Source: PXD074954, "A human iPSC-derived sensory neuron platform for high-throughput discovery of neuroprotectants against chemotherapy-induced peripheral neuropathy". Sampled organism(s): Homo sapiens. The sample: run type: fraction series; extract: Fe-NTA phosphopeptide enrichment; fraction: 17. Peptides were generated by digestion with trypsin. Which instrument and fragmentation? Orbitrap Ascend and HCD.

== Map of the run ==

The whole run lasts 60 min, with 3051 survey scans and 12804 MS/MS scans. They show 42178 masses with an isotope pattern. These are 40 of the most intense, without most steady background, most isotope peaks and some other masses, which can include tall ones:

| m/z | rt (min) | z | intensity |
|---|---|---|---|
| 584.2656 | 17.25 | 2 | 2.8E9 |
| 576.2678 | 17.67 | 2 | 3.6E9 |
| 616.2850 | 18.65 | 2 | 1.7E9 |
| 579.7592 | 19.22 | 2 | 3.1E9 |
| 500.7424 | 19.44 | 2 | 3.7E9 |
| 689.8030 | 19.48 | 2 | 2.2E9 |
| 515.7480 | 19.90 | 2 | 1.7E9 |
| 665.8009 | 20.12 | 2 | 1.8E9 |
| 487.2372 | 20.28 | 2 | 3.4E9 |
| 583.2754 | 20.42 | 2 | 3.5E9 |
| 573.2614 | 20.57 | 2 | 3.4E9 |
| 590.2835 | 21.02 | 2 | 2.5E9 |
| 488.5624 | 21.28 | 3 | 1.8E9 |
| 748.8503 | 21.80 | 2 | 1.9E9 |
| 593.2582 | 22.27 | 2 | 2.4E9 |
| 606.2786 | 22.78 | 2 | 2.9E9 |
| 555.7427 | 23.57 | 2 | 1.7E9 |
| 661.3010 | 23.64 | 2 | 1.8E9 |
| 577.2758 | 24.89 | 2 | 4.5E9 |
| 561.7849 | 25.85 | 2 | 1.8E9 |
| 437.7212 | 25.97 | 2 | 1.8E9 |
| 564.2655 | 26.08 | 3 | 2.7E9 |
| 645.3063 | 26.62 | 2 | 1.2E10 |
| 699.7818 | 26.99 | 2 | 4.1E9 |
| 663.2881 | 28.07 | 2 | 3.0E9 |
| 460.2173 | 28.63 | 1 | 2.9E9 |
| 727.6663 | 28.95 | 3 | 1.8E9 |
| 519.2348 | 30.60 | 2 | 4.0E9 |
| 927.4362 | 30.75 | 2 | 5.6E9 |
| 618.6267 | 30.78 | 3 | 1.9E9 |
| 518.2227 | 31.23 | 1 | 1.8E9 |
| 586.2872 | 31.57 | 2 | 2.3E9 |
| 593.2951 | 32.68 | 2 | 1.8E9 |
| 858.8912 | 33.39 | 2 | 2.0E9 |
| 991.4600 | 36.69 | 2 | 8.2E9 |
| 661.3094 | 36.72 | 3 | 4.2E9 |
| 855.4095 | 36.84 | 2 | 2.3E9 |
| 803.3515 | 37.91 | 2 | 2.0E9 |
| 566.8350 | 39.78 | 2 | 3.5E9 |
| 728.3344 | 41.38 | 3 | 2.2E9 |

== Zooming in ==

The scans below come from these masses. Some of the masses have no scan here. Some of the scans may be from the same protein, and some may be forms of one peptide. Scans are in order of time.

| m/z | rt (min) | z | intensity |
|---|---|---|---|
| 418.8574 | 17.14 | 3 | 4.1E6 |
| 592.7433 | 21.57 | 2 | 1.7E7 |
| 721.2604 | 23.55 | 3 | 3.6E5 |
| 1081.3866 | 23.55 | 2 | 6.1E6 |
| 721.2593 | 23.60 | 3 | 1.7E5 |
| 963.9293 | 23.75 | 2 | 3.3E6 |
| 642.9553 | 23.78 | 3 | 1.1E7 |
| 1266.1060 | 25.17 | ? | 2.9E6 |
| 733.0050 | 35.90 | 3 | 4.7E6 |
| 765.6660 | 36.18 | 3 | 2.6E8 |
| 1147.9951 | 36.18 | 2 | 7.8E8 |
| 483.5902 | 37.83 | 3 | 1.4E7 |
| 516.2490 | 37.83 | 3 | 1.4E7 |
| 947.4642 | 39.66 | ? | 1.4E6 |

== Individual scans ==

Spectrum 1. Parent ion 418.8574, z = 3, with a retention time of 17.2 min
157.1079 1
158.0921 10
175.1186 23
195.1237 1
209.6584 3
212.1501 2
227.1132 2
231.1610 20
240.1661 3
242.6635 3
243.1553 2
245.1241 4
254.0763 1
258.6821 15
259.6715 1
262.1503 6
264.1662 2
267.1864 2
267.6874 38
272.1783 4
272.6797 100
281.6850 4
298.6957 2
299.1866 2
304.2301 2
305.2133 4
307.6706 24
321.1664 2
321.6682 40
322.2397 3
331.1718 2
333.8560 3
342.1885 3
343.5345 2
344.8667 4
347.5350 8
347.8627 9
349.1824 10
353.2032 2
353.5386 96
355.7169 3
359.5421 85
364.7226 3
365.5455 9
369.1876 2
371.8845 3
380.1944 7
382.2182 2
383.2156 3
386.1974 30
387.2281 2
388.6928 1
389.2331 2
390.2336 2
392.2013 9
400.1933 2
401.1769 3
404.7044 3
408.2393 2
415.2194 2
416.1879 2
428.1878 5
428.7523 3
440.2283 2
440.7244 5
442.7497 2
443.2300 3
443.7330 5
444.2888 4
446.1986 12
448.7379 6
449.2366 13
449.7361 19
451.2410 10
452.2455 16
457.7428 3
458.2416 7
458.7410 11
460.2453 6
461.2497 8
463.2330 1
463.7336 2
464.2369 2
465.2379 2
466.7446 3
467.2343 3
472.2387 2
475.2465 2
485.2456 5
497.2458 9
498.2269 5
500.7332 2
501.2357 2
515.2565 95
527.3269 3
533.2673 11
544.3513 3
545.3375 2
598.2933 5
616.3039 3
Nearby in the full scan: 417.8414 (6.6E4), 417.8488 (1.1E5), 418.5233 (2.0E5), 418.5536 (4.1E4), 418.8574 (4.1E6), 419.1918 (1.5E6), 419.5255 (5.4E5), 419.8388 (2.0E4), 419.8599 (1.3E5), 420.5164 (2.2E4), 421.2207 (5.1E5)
Annotation: 157.11 -> y1-H2O | 158.09 -> y1-NH3 | 175.12 -> y1 | 231.16 -> b1²⁺ | 245.12 -> y2-NH3 | 262.15 -> y2 | 272.68 -> b2-H3PO4²⁺ | 305.21 -> tag ion | 321.67 -> b2²⁺ | 331.17 -> y3-H2O | 349.18 -> y3 | 386.20 -> prec-H3PO4³⁺ | 404.70 -> b4-H3PO4²⁺ | 515.26 -> y5-H3PO4 | 544.35 -> b2-H3PO4
Assignment: [+304.2071]-RT[+79.9663]PS[+79.9663]SSR
Confidence in the match: 95%
From: Serine/arginine-rich splicing factor 11 (SRSF11, Q05519)

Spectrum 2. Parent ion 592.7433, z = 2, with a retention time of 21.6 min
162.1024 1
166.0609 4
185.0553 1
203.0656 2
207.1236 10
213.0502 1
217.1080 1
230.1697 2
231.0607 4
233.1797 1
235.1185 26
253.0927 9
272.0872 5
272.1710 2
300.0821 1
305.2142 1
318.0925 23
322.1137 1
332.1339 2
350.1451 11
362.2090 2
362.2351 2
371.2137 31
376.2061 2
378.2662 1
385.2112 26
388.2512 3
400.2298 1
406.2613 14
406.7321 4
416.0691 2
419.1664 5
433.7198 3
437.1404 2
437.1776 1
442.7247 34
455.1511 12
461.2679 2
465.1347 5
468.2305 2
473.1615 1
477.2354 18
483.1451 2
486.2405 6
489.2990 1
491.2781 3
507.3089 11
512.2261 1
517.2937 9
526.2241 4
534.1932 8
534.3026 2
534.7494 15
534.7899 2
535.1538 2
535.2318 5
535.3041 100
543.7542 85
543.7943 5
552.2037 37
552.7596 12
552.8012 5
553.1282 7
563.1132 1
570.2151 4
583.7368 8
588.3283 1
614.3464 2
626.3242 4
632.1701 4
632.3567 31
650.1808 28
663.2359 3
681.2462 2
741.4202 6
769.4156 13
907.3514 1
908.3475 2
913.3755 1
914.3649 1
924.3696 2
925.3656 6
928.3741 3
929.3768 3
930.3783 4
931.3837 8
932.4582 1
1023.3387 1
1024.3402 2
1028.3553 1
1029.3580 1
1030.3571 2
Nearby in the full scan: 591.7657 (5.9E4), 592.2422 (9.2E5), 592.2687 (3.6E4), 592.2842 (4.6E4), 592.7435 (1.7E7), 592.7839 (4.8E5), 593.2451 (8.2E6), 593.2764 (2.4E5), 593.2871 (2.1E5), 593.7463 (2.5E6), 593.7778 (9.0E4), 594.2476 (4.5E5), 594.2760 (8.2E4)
Annotation: 203.07 -> y2-H3PO4 | 207.12 -> int. PH-CO | 235.12 -> int. PH | 253.09 -> int. HD | 305.21 -> tag ion | 318.09 -> y3-H3PO4 | 350.15 -> int. PHD | 376.21 -> b4-H2O²⁺ | 378.27 -> a1 | 385.21 -> b4²⁺ | 406.26 -> b1 | 416.07 -> y3 | 433.72 -> b5-H2O²⁺ | 442.72 -> b5²⁺ | 455.15 -> y4-H3PO4 | 477.24 -> b6-H3PO4²⁺ | 507.31 -> a2 | 517.29 -> b2-H2O | 526.22 -> b6²⁺ | 535.30 -> b2 | 543.75 -> prec-H3PO4²⁺ | 552.20 -> y5-H3PO4 | 553.13 -> y4 | 583.74 -> prec-H2O²⁺ | 614.35 -> b3-H2O | 632.17 -> y5-H2O | 632.36 -> b3 | 650.18 -> y5 | 681.25 -> y6-H3PO4 | 741.42 -> a4 | 769.42 -> b4
Assignment: [+304.2071]-TEPHDS[+79.9663]D
Confidence in the match: 99%
From: Erbin (ERBIN, Q96RT1)

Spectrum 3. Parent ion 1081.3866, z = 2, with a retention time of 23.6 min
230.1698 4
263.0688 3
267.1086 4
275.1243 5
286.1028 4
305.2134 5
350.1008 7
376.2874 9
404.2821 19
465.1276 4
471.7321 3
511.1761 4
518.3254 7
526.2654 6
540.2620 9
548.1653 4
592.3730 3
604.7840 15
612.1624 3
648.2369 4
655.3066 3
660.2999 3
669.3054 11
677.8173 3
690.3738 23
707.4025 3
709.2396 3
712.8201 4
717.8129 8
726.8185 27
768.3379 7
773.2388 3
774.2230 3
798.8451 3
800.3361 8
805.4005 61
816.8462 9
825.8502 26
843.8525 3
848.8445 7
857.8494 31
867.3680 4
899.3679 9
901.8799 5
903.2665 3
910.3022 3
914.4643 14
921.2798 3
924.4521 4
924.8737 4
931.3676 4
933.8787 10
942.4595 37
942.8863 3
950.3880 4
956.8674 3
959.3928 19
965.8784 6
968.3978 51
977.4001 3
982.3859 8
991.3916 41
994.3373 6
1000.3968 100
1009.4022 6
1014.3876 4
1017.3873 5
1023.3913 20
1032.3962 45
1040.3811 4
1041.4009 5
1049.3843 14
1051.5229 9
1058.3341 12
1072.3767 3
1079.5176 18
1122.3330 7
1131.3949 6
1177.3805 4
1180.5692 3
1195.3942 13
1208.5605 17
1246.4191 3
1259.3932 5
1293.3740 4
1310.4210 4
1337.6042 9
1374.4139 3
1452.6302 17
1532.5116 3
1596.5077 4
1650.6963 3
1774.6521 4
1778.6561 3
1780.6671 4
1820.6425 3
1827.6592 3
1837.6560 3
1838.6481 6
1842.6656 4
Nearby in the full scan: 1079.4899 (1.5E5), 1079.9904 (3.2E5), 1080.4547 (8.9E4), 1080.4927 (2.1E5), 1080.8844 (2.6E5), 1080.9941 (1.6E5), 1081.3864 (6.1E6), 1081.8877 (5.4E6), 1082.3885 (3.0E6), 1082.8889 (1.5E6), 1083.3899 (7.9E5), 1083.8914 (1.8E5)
Annotation: 263.07 -> int. DM[+15.9949] | 267.11 -> int. HE | 275.12 -> int. HH | 305.21 -> tag ion | 350.10 -> y3-H3PO4 | 376.29 -> a1 | 404.28 -> b1 | 465.13 -> y4-H3PO4 | 511.18 -> int. HEED | 518.33 -> b2 | 540.26 -> b7²⁺ | 604.78 -> b8²⁺ | 612.16 -> y5-H3PO4 | 660.30 -> b9-H2O²⁺ | 669.31 -> b9²⁺ | 690.37 -> b4 | 717.81 -> b10-H2O²⁺ | 726.82 -> b10²⁺ | 800.34 -> b11²⁺ | 805.40 -> b5 | 848.84 -> b12-H2O²⁺ | 857.85 -> b12²⁺ | 914.46 -> a6 | 924.45 -> b6-H2O | 931.37 -> b13²⁺ | 942.46 -> b6 | 965.88 -> b14-H3PO4²⁺ | 1032.40 -> prec-H3PO4²⁺ | 1049.38 -> prec-CH4SO²⁺ | 1051.52 -> a7 | 1072.38 -> prec-H2O²⁺ | 1079.52 -> b7 | 1122.33 -> y9-H3PO4 | 1180.57 -> a8 | 1208.56 -> b8 | 1259.39 -> y10-H3PO4 | 1293.37 -> y10-CH4SO | 1337.60 -> b9 | 1374.41 -> y11-H3PO4 | 1452.63 -> b10 | 1650.70 -> b12-CH4SO
Assignment: [+304.2071]-VNGDDHHEEDM[+15.9949]DM[+15.9949]S[+79.9663]D
Confidence in the match: 99%
From: Serine/arginine-rich splicing factor 11 (SRSF11, Q05519)

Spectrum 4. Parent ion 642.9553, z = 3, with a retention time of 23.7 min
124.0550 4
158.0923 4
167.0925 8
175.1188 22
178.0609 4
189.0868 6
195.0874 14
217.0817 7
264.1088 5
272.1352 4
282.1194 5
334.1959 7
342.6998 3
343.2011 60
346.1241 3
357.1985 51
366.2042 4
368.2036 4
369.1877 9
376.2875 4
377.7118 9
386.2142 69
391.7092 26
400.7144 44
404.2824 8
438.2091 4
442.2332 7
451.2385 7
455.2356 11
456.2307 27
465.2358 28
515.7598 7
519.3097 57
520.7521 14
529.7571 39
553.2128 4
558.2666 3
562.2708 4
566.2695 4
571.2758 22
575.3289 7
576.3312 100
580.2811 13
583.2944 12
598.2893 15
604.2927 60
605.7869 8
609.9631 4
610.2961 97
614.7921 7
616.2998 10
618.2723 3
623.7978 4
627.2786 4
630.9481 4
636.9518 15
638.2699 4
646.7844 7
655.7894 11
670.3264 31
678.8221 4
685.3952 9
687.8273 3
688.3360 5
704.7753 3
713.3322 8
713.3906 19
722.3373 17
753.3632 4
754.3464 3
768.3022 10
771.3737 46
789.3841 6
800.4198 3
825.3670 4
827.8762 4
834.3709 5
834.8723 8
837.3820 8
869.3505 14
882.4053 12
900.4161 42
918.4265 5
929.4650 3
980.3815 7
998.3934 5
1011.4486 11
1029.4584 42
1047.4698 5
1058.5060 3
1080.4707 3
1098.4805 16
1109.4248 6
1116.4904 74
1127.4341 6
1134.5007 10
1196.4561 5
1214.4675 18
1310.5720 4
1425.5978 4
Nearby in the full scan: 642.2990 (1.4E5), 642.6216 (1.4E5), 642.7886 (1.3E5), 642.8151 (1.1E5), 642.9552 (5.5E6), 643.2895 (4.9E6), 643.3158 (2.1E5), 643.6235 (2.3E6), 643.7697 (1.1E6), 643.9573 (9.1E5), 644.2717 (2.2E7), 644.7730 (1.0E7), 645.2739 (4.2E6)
Annotation: 158.09 -> y1-NH3 | 167.09 -> int. GH-CO | 175.12 -> y1 | 189.09 -> int. TS | 195.09 -> int. GH | 217.08 -> int. SE | 264.11 -> int. GHS-H2O | 272.14 -> y2-NH3 | 282.12 -> int. GHS | 346.12 -> int. SEE | 357.20 -> b4²⁺ | 368.20 -> y3-H2O | 369.19 -> y3-NH3 | 376.29 -> a1 | 386.21 -> y3 | 391.71 -> b5-H2O²⁺ | 400.71 -> b5²⁺ | 404.28 -> b1 | 455.24 -> y4-H3PO4 | 456.23 -> b6-H2O²⁺ | 465.24 -> b6²⁺ | 519.31 -> b2 | 520.75 -> b7-H2O²⁺ | 529.76 -> b7²⁺ | 553.21 -> y4 | 571.28 -> b8-H2O²⁺ | 576.33 -> b3 | 580.28 -> b8²⁺ | 583.29 -> y5-H3PO4 | 610.30 -> prec-H3PO4³⁺ | 614.79 -> b9-H2O²⁺ | 623.80 -> b9²⁺ | 627.28 -> y11-H3PO4²⁺ | 636.95 -> prec-H2O³⁺ | 655.79 -> y12-H3PO4²⁺ | 670.33 -> y6-H3PO4 | 678.82 -> b10-H2O²⁺ | 685.40 -> a4 | 687.83 -> b10²⁺ | 704.78 -> y12²⁺ | 713.39 -> b4 | 722.34 -> b11-H3PO4²⁺ | 768.30 -> y6 | 771.37 -> y7-H3PO4 | 800.42 -> b5 | 869.35 -> y7 | 900.42 -> y8-H3PO4 | 929.47 -> b6 | 980.38 -> y8-H2O | 998.39 -> y8 | 1029.46 -> y9-H3PO4 | 1058.51 -> b7 | 1109.42 -> y9-H2O | 1116.49 -> y10-H3PO4 | 1127.43 -> y9 | 1196.46 -> y10-H2O | 1214.47 -> y10 | 1310.57 -> y12-H3PO4 | 1425.60 -> y13-H3PO4
Assignment: [+304.2071]-VN[+0.9840]GHSEETSQS[+79.9663]PNR
Confidence in the match: 90%
From: Erbin (ERBIN, Q96RT1)

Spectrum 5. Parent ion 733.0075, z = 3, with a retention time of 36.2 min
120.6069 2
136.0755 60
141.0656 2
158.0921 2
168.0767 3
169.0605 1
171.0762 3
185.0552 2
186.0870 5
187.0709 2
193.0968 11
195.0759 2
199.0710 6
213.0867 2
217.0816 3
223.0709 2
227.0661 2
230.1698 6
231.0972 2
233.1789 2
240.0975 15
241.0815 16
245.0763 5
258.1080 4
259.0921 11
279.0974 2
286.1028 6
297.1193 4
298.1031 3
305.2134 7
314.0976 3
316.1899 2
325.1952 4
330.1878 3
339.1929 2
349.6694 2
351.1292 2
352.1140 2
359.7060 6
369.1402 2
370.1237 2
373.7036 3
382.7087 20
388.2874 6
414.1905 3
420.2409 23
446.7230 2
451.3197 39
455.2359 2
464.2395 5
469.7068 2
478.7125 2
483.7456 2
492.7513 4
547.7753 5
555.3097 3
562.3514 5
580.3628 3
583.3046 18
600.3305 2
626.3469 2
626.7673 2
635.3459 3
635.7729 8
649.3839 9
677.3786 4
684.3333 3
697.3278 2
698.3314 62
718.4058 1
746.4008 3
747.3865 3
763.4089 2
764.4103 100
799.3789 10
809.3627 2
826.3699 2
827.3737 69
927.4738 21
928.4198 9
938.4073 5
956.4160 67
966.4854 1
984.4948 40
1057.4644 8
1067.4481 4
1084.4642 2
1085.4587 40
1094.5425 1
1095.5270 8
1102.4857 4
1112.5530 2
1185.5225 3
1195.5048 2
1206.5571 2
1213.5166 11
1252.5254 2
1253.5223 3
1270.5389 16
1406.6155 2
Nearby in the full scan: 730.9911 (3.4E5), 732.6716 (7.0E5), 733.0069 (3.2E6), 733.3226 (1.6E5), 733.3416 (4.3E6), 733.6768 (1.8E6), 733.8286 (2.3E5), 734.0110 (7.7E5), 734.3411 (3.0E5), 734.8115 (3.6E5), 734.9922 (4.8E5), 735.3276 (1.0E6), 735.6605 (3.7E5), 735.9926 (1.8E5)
Annotation: 136.08 -> imm Y | 158.09 -> int. QG-CO | 171.08 -> int. S[-18.0106]E-CO | 185.06 -> int. DS[-18.0106] | 186.09 -> int. QG | 199.07 -> int. S[-18.0106]E | 217.08 -> int. DE-CO | 227.07 -> int. DE-H2O | 231.10 -> int. EE-CO | 240.10 -> int. EQ-H2O | 241.08 -> int. EE-H2O | 245.08 -> int. DE | 258.11 -> int. EQ | 259.09 -> int. EE | 279.10 -> int. YD | 305.21 -> tag ion | 314.10 -> int. DS[-18.0106]E | 316.19 -> y3-H2O²⁺ | 325.20 -> y3²⁺ | 373.70 -> y4-H2O²⁺ | 382.71 -> y4²⁺ | 420.24 -> b1 | 451.32 -> y1 | 455.24 -> y5-H2O²⁺ | 464.24 -> y5²⁺ | 483.75 -> y6-H2O²⁺ | 492.75 -> y6²⁺ | 547.78 -> y7-H2O²⁺ | 555.31 -> a2 | 562.35 -> y2-H2O | 580.36 -> y2 | 583.30 -> b2 | 649.38 -> y3 | 698.33 -> b3 | 746.40 -> y4-H2O | 747.39 -> y4-NH3 | 764.41 -> y4 | 799.38 -> a4 | 809.36 -> b4-H2O | 827.37 -> b4 | 927.47 -> y5 | 928.42 -> a5 | 938.41 -> b5-H2O | 956.42 -> b5 | 966.49 -> y6-H2O | 984.49 -> y6 | 1057.46 -> a6 | 1067.45 -> b6-H2O | 1085.46 -> b6 | 1094.54 -> y7-H2O | 1095.53 -> y7-NH3 | 1112.55 -> y7 | 1185.52 -> a7 | 1195.50 -> b7-H2O | 1213.52 -> b7 | 1252.53 -> b8-H2O | 1253.52 -> b8-NH3 | 1270.54 -> b8
Assignment: [+304.2071]-DYDEEEQGYDS[-18.0106]EK[+304.2071]
Confidence in the match: 90%
From: Serine/arginine-rich splicing factor 11 (SRSF11, Q05519)

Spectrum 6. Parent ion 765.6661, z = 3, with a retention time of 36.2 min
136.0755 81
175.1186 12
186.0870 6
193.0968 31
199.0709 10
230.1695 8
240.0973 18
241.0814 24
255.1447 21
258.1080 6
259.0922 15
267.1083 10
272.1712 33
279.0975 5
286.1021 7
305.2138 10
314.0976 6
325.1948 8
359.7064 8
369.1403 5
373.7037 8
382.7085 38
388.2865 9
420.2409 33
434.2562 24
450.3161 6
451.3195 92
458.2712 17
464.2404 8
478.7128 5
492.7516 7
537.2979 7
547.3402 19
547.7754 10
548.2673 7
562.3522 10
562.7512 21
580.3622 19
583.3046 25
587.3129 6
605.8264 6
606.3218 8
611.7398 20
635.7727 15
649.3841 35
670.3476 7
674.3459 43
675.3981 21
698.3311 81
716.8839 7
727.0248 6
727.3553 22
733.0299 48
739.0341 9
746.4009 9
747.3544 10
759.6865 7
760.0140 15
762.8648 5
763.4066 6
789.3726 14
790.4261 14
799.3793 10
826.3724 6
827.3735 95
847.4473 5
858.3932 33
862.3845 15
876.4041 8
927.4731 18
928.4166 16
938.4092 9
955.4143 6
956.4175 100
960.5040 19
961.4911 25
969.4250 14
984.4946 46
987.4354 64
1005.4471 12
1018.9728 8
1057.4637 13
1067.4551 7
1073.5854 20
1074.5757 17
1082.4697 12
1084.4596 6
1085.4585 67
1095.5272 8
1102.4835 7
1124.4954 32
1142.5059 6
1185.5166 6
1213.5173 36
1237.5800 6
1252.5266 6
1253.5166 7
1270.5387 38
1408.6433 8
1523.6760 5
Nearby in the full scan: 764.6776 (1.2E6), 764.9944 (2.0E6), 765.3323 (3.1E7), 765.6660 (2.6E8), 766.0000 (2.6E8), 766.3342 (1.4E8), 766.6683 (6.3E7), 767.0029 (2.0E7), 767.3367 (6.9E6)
Compared with scan 5, the neutral mass is about 97.98 Da heavier. Recurring here: that scan's b3, b4, b5, b6, b7, b8, y1 and y2. Shifted by that mass: scan 5's y3 to 747.35, y4 to 862.38, y6 to 1082.47.
Annotation: 136.08 -> imm Y | 186.09 -> int. QG | 240.10 -> int. EQ-H2O | 241.08 -> int. EE-H2O | 258.11 -> int. EQ | 259.09 -> int. EE | 279.10 -> int. YD | 305.21 -> tag ion | 325.19 -> y3-H3PO4²⁺ | 382.71 -> y4-H3PO4²⁺ | 420.24 -> b1 | 451.32 -> y1 | 464.24 -> y5-H3PO4²⁺ | 492.75 -> y6-H3PO4²⁺ | 562.35 -> y2-H2O | 580.36 -> y2 | 583.30 -> b2 | 649.38 -> y3-H3PO4 | 698.33 -> b3 | 747.35 -> y3 | 799.38 -> a4 | 827.37 -> b4 | 862.38 -> y4 | 927.47 -> y5-H3PO4 | 928.42 -> a5 | 938.41 -> b5-H2O | 956.42 -> b5 | 984.49 -> y6-H3PO4 | 1057.46 -> a6 | 1067.46 -> b6-H2O | 1082.47 -> y6 | 1085.46 -> b6 | 1185.52 -> a7 | 1213.52 -> b7 | 1252.53 -> b8-H2O | 1253.52 -> b8-NH3 | 1270.54 -> b8
Assignment: [+304.2071]-DYDEEEQGYDS[+79.9663]EK[+304.2071]
Confidence in the match: 99%
From: Serine/arginine-rich splicing factor 11 (SRSF11, Q05519)

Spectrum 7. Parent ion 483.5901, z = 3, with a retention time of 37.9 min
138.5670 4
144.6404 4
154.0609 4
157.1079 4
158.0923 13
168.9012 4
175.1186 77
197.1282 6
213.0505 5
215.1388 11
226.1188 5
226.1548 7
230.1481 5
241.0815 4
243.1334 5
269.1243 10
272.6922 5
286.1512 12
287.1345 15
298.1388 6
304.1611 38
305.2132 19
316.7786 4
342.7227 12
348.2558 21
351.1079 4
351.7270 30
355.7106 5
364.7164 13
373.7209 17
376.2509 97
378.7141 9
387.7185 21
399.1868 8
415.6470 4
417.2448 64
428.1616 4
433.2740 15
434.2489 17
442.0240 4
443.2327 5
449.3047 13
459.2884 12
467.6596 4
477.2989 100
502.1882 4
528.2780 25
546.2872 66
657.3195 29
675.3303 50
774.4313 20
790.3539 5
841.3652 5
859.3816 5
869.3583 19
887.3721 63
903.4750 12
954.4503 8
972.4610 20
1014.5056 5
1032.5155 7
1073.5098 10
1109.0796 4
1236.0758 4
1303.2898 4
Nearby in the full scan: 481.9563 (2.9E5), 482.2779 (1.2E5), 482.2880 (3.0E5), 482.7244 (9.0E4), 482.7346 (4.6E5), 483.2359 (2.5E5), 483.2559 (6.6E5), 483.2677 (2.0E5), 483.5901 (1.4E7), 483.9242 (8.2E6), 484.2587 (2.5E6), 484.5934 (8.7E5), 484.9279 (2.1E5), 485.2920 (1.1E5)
Annotation: 157.11 -> y1-H2O | 158.09 -> y1-NH3 | 175.12 -> y1 | 197.13 -> int. TI-H2O | 215.14 -> int. TI | 243.13 -> int. EI | 286.15 -> y2-H2O | 287.13 -> y2-NH3 | 298.14 -> int. IS[-18.0106]D | 304.16 -> y2 | 305.21 -> tag ion | 348.26 -> a1 | 376.25 -> b1 | 399.19 -> int. TIS[-18.0106]D | 417.24 -> y3 | 449.30 -> a2 | 459.29 -> b2-H2O | 477.30 -> b2 | 528.28 -> y4-H2O | 546.29 -> y4 | 657.32 -> y5-H2O | 675.33 -> y5 | 774.43 -> b5 | 790.35 -> y6 | 841.37 -> y7-H2O | 859.38 -> y7 | 903.48 -> b6 | 954.45 -> y8-H2O | 972.46 -> y8 | 1014.51 -> b7-H2O | 1032.52 -> b7 | 1073.51 -> y9
Assignment: [+304.2071]-ATIS[-18.0106]DEEIER
Confidence in the match: 90%
From: Charged multivesicular body protein 2b (CHMP2B, Q9UQN3)

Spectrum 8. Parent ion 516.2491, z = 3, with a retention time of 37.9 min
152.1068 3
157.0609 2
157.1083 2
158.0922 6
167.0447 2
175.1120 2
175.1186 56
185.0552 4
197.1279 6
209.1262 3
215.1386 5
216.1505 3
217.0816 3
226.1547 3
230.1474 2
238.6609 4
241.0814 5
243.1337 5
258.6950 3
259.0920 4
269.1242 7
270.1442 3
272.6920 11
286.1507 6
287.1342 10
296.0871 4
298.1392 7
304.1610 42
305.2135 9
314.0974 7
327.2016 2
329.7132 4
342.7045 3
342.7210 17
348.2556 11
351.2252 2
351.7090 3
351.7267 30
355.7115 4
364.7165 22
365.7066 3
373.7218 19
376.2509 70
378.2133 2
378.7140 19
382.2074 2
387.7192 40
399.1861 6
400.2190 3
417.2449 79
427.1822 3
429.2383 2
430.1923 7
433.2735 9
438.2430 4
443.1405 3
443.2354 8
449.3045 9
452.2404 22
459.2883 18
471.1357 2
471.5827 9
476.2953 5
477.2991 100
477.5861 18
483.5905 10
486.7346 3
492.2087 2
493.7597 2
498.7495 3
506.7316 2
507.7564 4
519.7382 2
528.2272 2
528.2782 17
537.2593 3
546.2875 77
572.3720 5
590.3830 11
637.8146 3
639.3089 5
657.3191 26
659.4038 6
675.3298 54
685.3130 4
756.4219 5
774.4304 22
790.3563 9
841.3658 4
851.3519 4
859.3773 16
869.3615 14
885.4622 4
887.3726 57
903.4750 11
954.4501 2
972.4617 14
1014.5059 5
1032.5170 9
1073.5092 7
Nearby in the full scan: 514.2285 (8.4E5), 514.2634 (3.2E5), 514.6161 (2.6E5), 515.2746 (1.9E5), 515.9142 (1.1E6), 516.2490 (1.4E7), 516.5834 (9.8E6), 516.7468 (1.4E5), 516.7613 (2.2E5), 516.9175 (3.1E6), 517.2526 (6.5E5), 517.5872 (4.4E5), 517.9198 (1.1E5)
Against scan 7, this peptide measures about 97.98 Da heavier. Recurring here: that scan's b1, b2, y1, y2, y3, y4, y5 and y6.
Annotation: 157.11 -> y1-H2O | 158.09 -> y1-NH3 | 175.12 -> y1 | 197.13 -> int. TI-H2O | 209.13 -> y3²⁺ | 215.14 -> int. TI | 241.08 -> int. EE-H2O | 243.13 -> int. EI | 259.09 -> int. EE | 286.15 -> y2-H2O | 287.13 -> y2-NH3 | 304.16 -> y2 | 305.21 -> tag ion | 348.26 -> a1 | 376.25 -> b1 | 400.22 -> y3-NH3 | 417.24 -> y3 | 430.19 -> y7-H3PO4²⁺ | 449.30 -> a2 | 459.29 -> b2-H2O | 477.30 -> b2 | 483.59 -> prec-H3PO4³⁺ | 486.73 -> y8-H3PO4²⁺ | 528.28 -> y4-H2O | 537.26 -> y9-H3PO4²⁺ | 546.29 -> y4 | 572.37 -> b3-H2O | 590.38 -> b3 | 657.32 -> y5-H2O | 659.40 -> b4-H3PO4 | 675.33 -> y5 | 774.43 -> b5-H3PO4 | 790.36 -> y6 | 859.38 -> y7-H3PO4 | 903.48 -> b6-H3PO4 | 972.46 -> y8-H3PO4 | 1032.52 -> b7-H3PO4 | 1073.51 -> y9-H3PO4
Assignment: [+304.2071]-ATIS[+79.9663]DEEIER
Confidence in the match: 99%
From: Charged multivesicular body protein 2b (CHMP2B, Q9UQN3)

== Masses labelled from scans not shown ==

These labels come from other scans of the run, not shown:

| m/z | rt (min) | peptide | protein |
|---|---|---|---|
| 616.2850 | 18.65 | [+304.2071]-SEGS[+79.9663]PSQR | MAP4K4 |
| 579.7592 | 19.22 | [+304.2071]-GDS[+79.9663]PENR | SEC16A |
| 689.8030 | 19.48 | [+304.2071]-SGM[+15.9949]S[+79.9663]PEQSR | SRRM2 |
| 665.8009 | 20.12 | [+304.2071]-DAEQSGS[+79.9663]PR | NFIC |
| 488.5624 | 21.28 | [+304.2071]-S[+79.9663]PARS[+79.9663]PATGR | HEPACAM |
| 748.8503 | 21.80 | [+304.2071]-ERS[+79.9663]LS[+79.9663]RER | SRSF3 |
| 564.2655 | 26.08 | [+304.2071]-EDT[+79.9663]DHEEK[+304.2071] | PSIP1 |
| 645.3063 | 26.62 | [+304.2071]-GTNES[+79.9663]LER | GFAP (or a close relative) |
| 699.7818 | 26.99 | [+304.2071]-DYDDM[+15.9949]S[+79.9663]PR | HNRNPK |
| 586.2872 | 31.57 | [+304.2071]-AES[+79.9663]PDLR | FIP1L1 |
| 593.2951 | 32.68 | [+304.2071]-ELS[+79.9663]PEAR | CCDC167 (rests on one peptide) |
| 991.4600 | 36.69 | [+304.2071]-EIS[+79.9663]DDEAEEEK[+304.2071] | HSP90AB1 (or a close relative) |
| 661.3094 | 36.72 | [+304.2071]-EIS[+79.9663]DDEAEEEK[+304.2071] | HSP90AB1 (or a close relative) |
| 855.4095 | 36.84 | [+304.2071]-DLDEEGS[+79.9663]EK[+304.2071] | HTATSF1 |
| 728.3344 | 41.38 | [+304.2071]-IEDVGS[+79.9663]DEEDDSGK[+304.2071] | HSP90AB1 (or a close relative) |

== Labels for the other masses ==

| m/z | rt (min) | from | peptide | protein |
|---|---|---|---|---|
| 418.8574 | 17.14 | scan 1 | [+304.2071]-RT[+79.9663]PS[+79.9663]SSR | SRSF11 |
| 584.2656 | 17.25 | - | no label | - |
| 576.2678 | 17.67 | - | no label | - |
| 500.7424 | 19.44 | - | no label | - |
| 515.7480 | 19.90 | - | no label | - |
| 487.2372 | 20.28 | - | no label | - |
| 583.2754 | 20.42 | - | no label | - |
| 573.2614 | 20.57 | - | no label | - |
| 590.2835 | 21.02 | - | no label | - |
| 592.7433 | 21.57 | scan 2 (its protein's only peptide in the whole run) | [+304.2071]-TEPHDS[+79.9663]D | ERBIN (rests on one peptide) |
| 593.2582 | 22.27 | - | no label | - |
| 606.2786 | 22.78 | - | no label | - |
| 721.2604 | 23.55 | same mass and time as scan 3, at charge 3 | [+304.2071]-VNGDDHHEEDM[+15.9949]DM[+15.9949]S[+79.9663]D | SRSF11 |
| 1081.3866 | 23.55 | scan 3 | [+304.2071]-VNGDDHHEEDM[+15.9949]DM[+15.9949]S[+79.9663]D | SRSF11 |
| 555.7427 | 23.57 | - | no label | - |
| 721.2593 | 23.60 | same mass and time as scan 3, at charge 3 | [+304.2071]-VNGDDHHEEDM[+15.9949]DM[+15.9949]S[+79.9663]D | SRSF11 |
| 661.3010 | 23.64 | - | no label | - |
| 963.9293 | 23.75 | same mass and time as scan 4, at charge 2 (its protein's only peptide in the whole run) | [+304.2071]-VN[+0.9840]GHSEETSQS[+79.9663]PNR | ERBIN (rests on one peptide) |
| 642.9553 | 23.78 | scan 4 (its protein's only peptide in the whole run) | [+304.2071]-VN[+0.9840]GHSEETSQS[+79.9663]PNR | ERBIN (rests on one peptide) |
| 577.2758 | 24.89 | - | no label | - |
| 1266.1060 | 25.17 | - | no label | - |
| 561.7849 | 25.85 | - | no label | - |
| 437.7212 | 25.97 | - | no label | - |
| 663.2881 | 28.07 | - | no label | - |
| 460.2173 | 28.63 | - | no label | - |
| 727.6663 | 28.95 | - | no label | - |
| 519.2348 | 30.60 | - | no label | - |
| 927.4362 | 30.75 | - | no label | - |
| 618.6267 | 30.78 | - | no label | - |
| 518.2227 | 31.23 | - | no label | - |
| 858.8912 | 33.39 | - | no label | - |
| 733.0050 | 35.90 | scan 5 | [+304.2071]-DYDEEEQGYDS[-18.0106]EK[+304.2071] | SRSF11 |
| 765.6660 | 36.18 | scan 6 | [+304.2071]-DYDEEEQGYDS[+79.9663]EK[+304.2071] | SRSF11 |
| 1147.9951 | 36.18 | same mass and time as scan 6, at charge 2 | [+304.2071]-DYDEEEQGYDS[+79.9663]EK[+304.2071] | SRSF11 |
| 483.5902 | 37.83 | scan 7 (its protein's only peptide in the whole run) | [+304.2071]-ATIS[-18.0106]DEEIER | CHMP2B (rests on one peptide) |
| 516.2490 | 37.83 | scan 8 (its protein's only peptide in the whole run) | [+304.2071]-ATIS[+79.9663]DEEIER | CHMP2B (rests on one peptide) |
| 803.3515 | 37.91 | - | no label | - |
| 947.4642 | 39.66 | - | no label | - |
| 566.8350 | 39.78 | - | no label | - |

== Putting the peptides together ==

- Scans 1, 3, 5 and 6: 3 peptides of Serine/arginine-rich splicing factor 11 (SRSF11, Q05519). These scans cover residues 259-265, 424-436 and 470-484 of its 484 residues.
- Scans 2 and 4: 2 peptides of Erbin (ERBIN, Q96RT1). These scans cover residues 822-842 of its 1412 residues.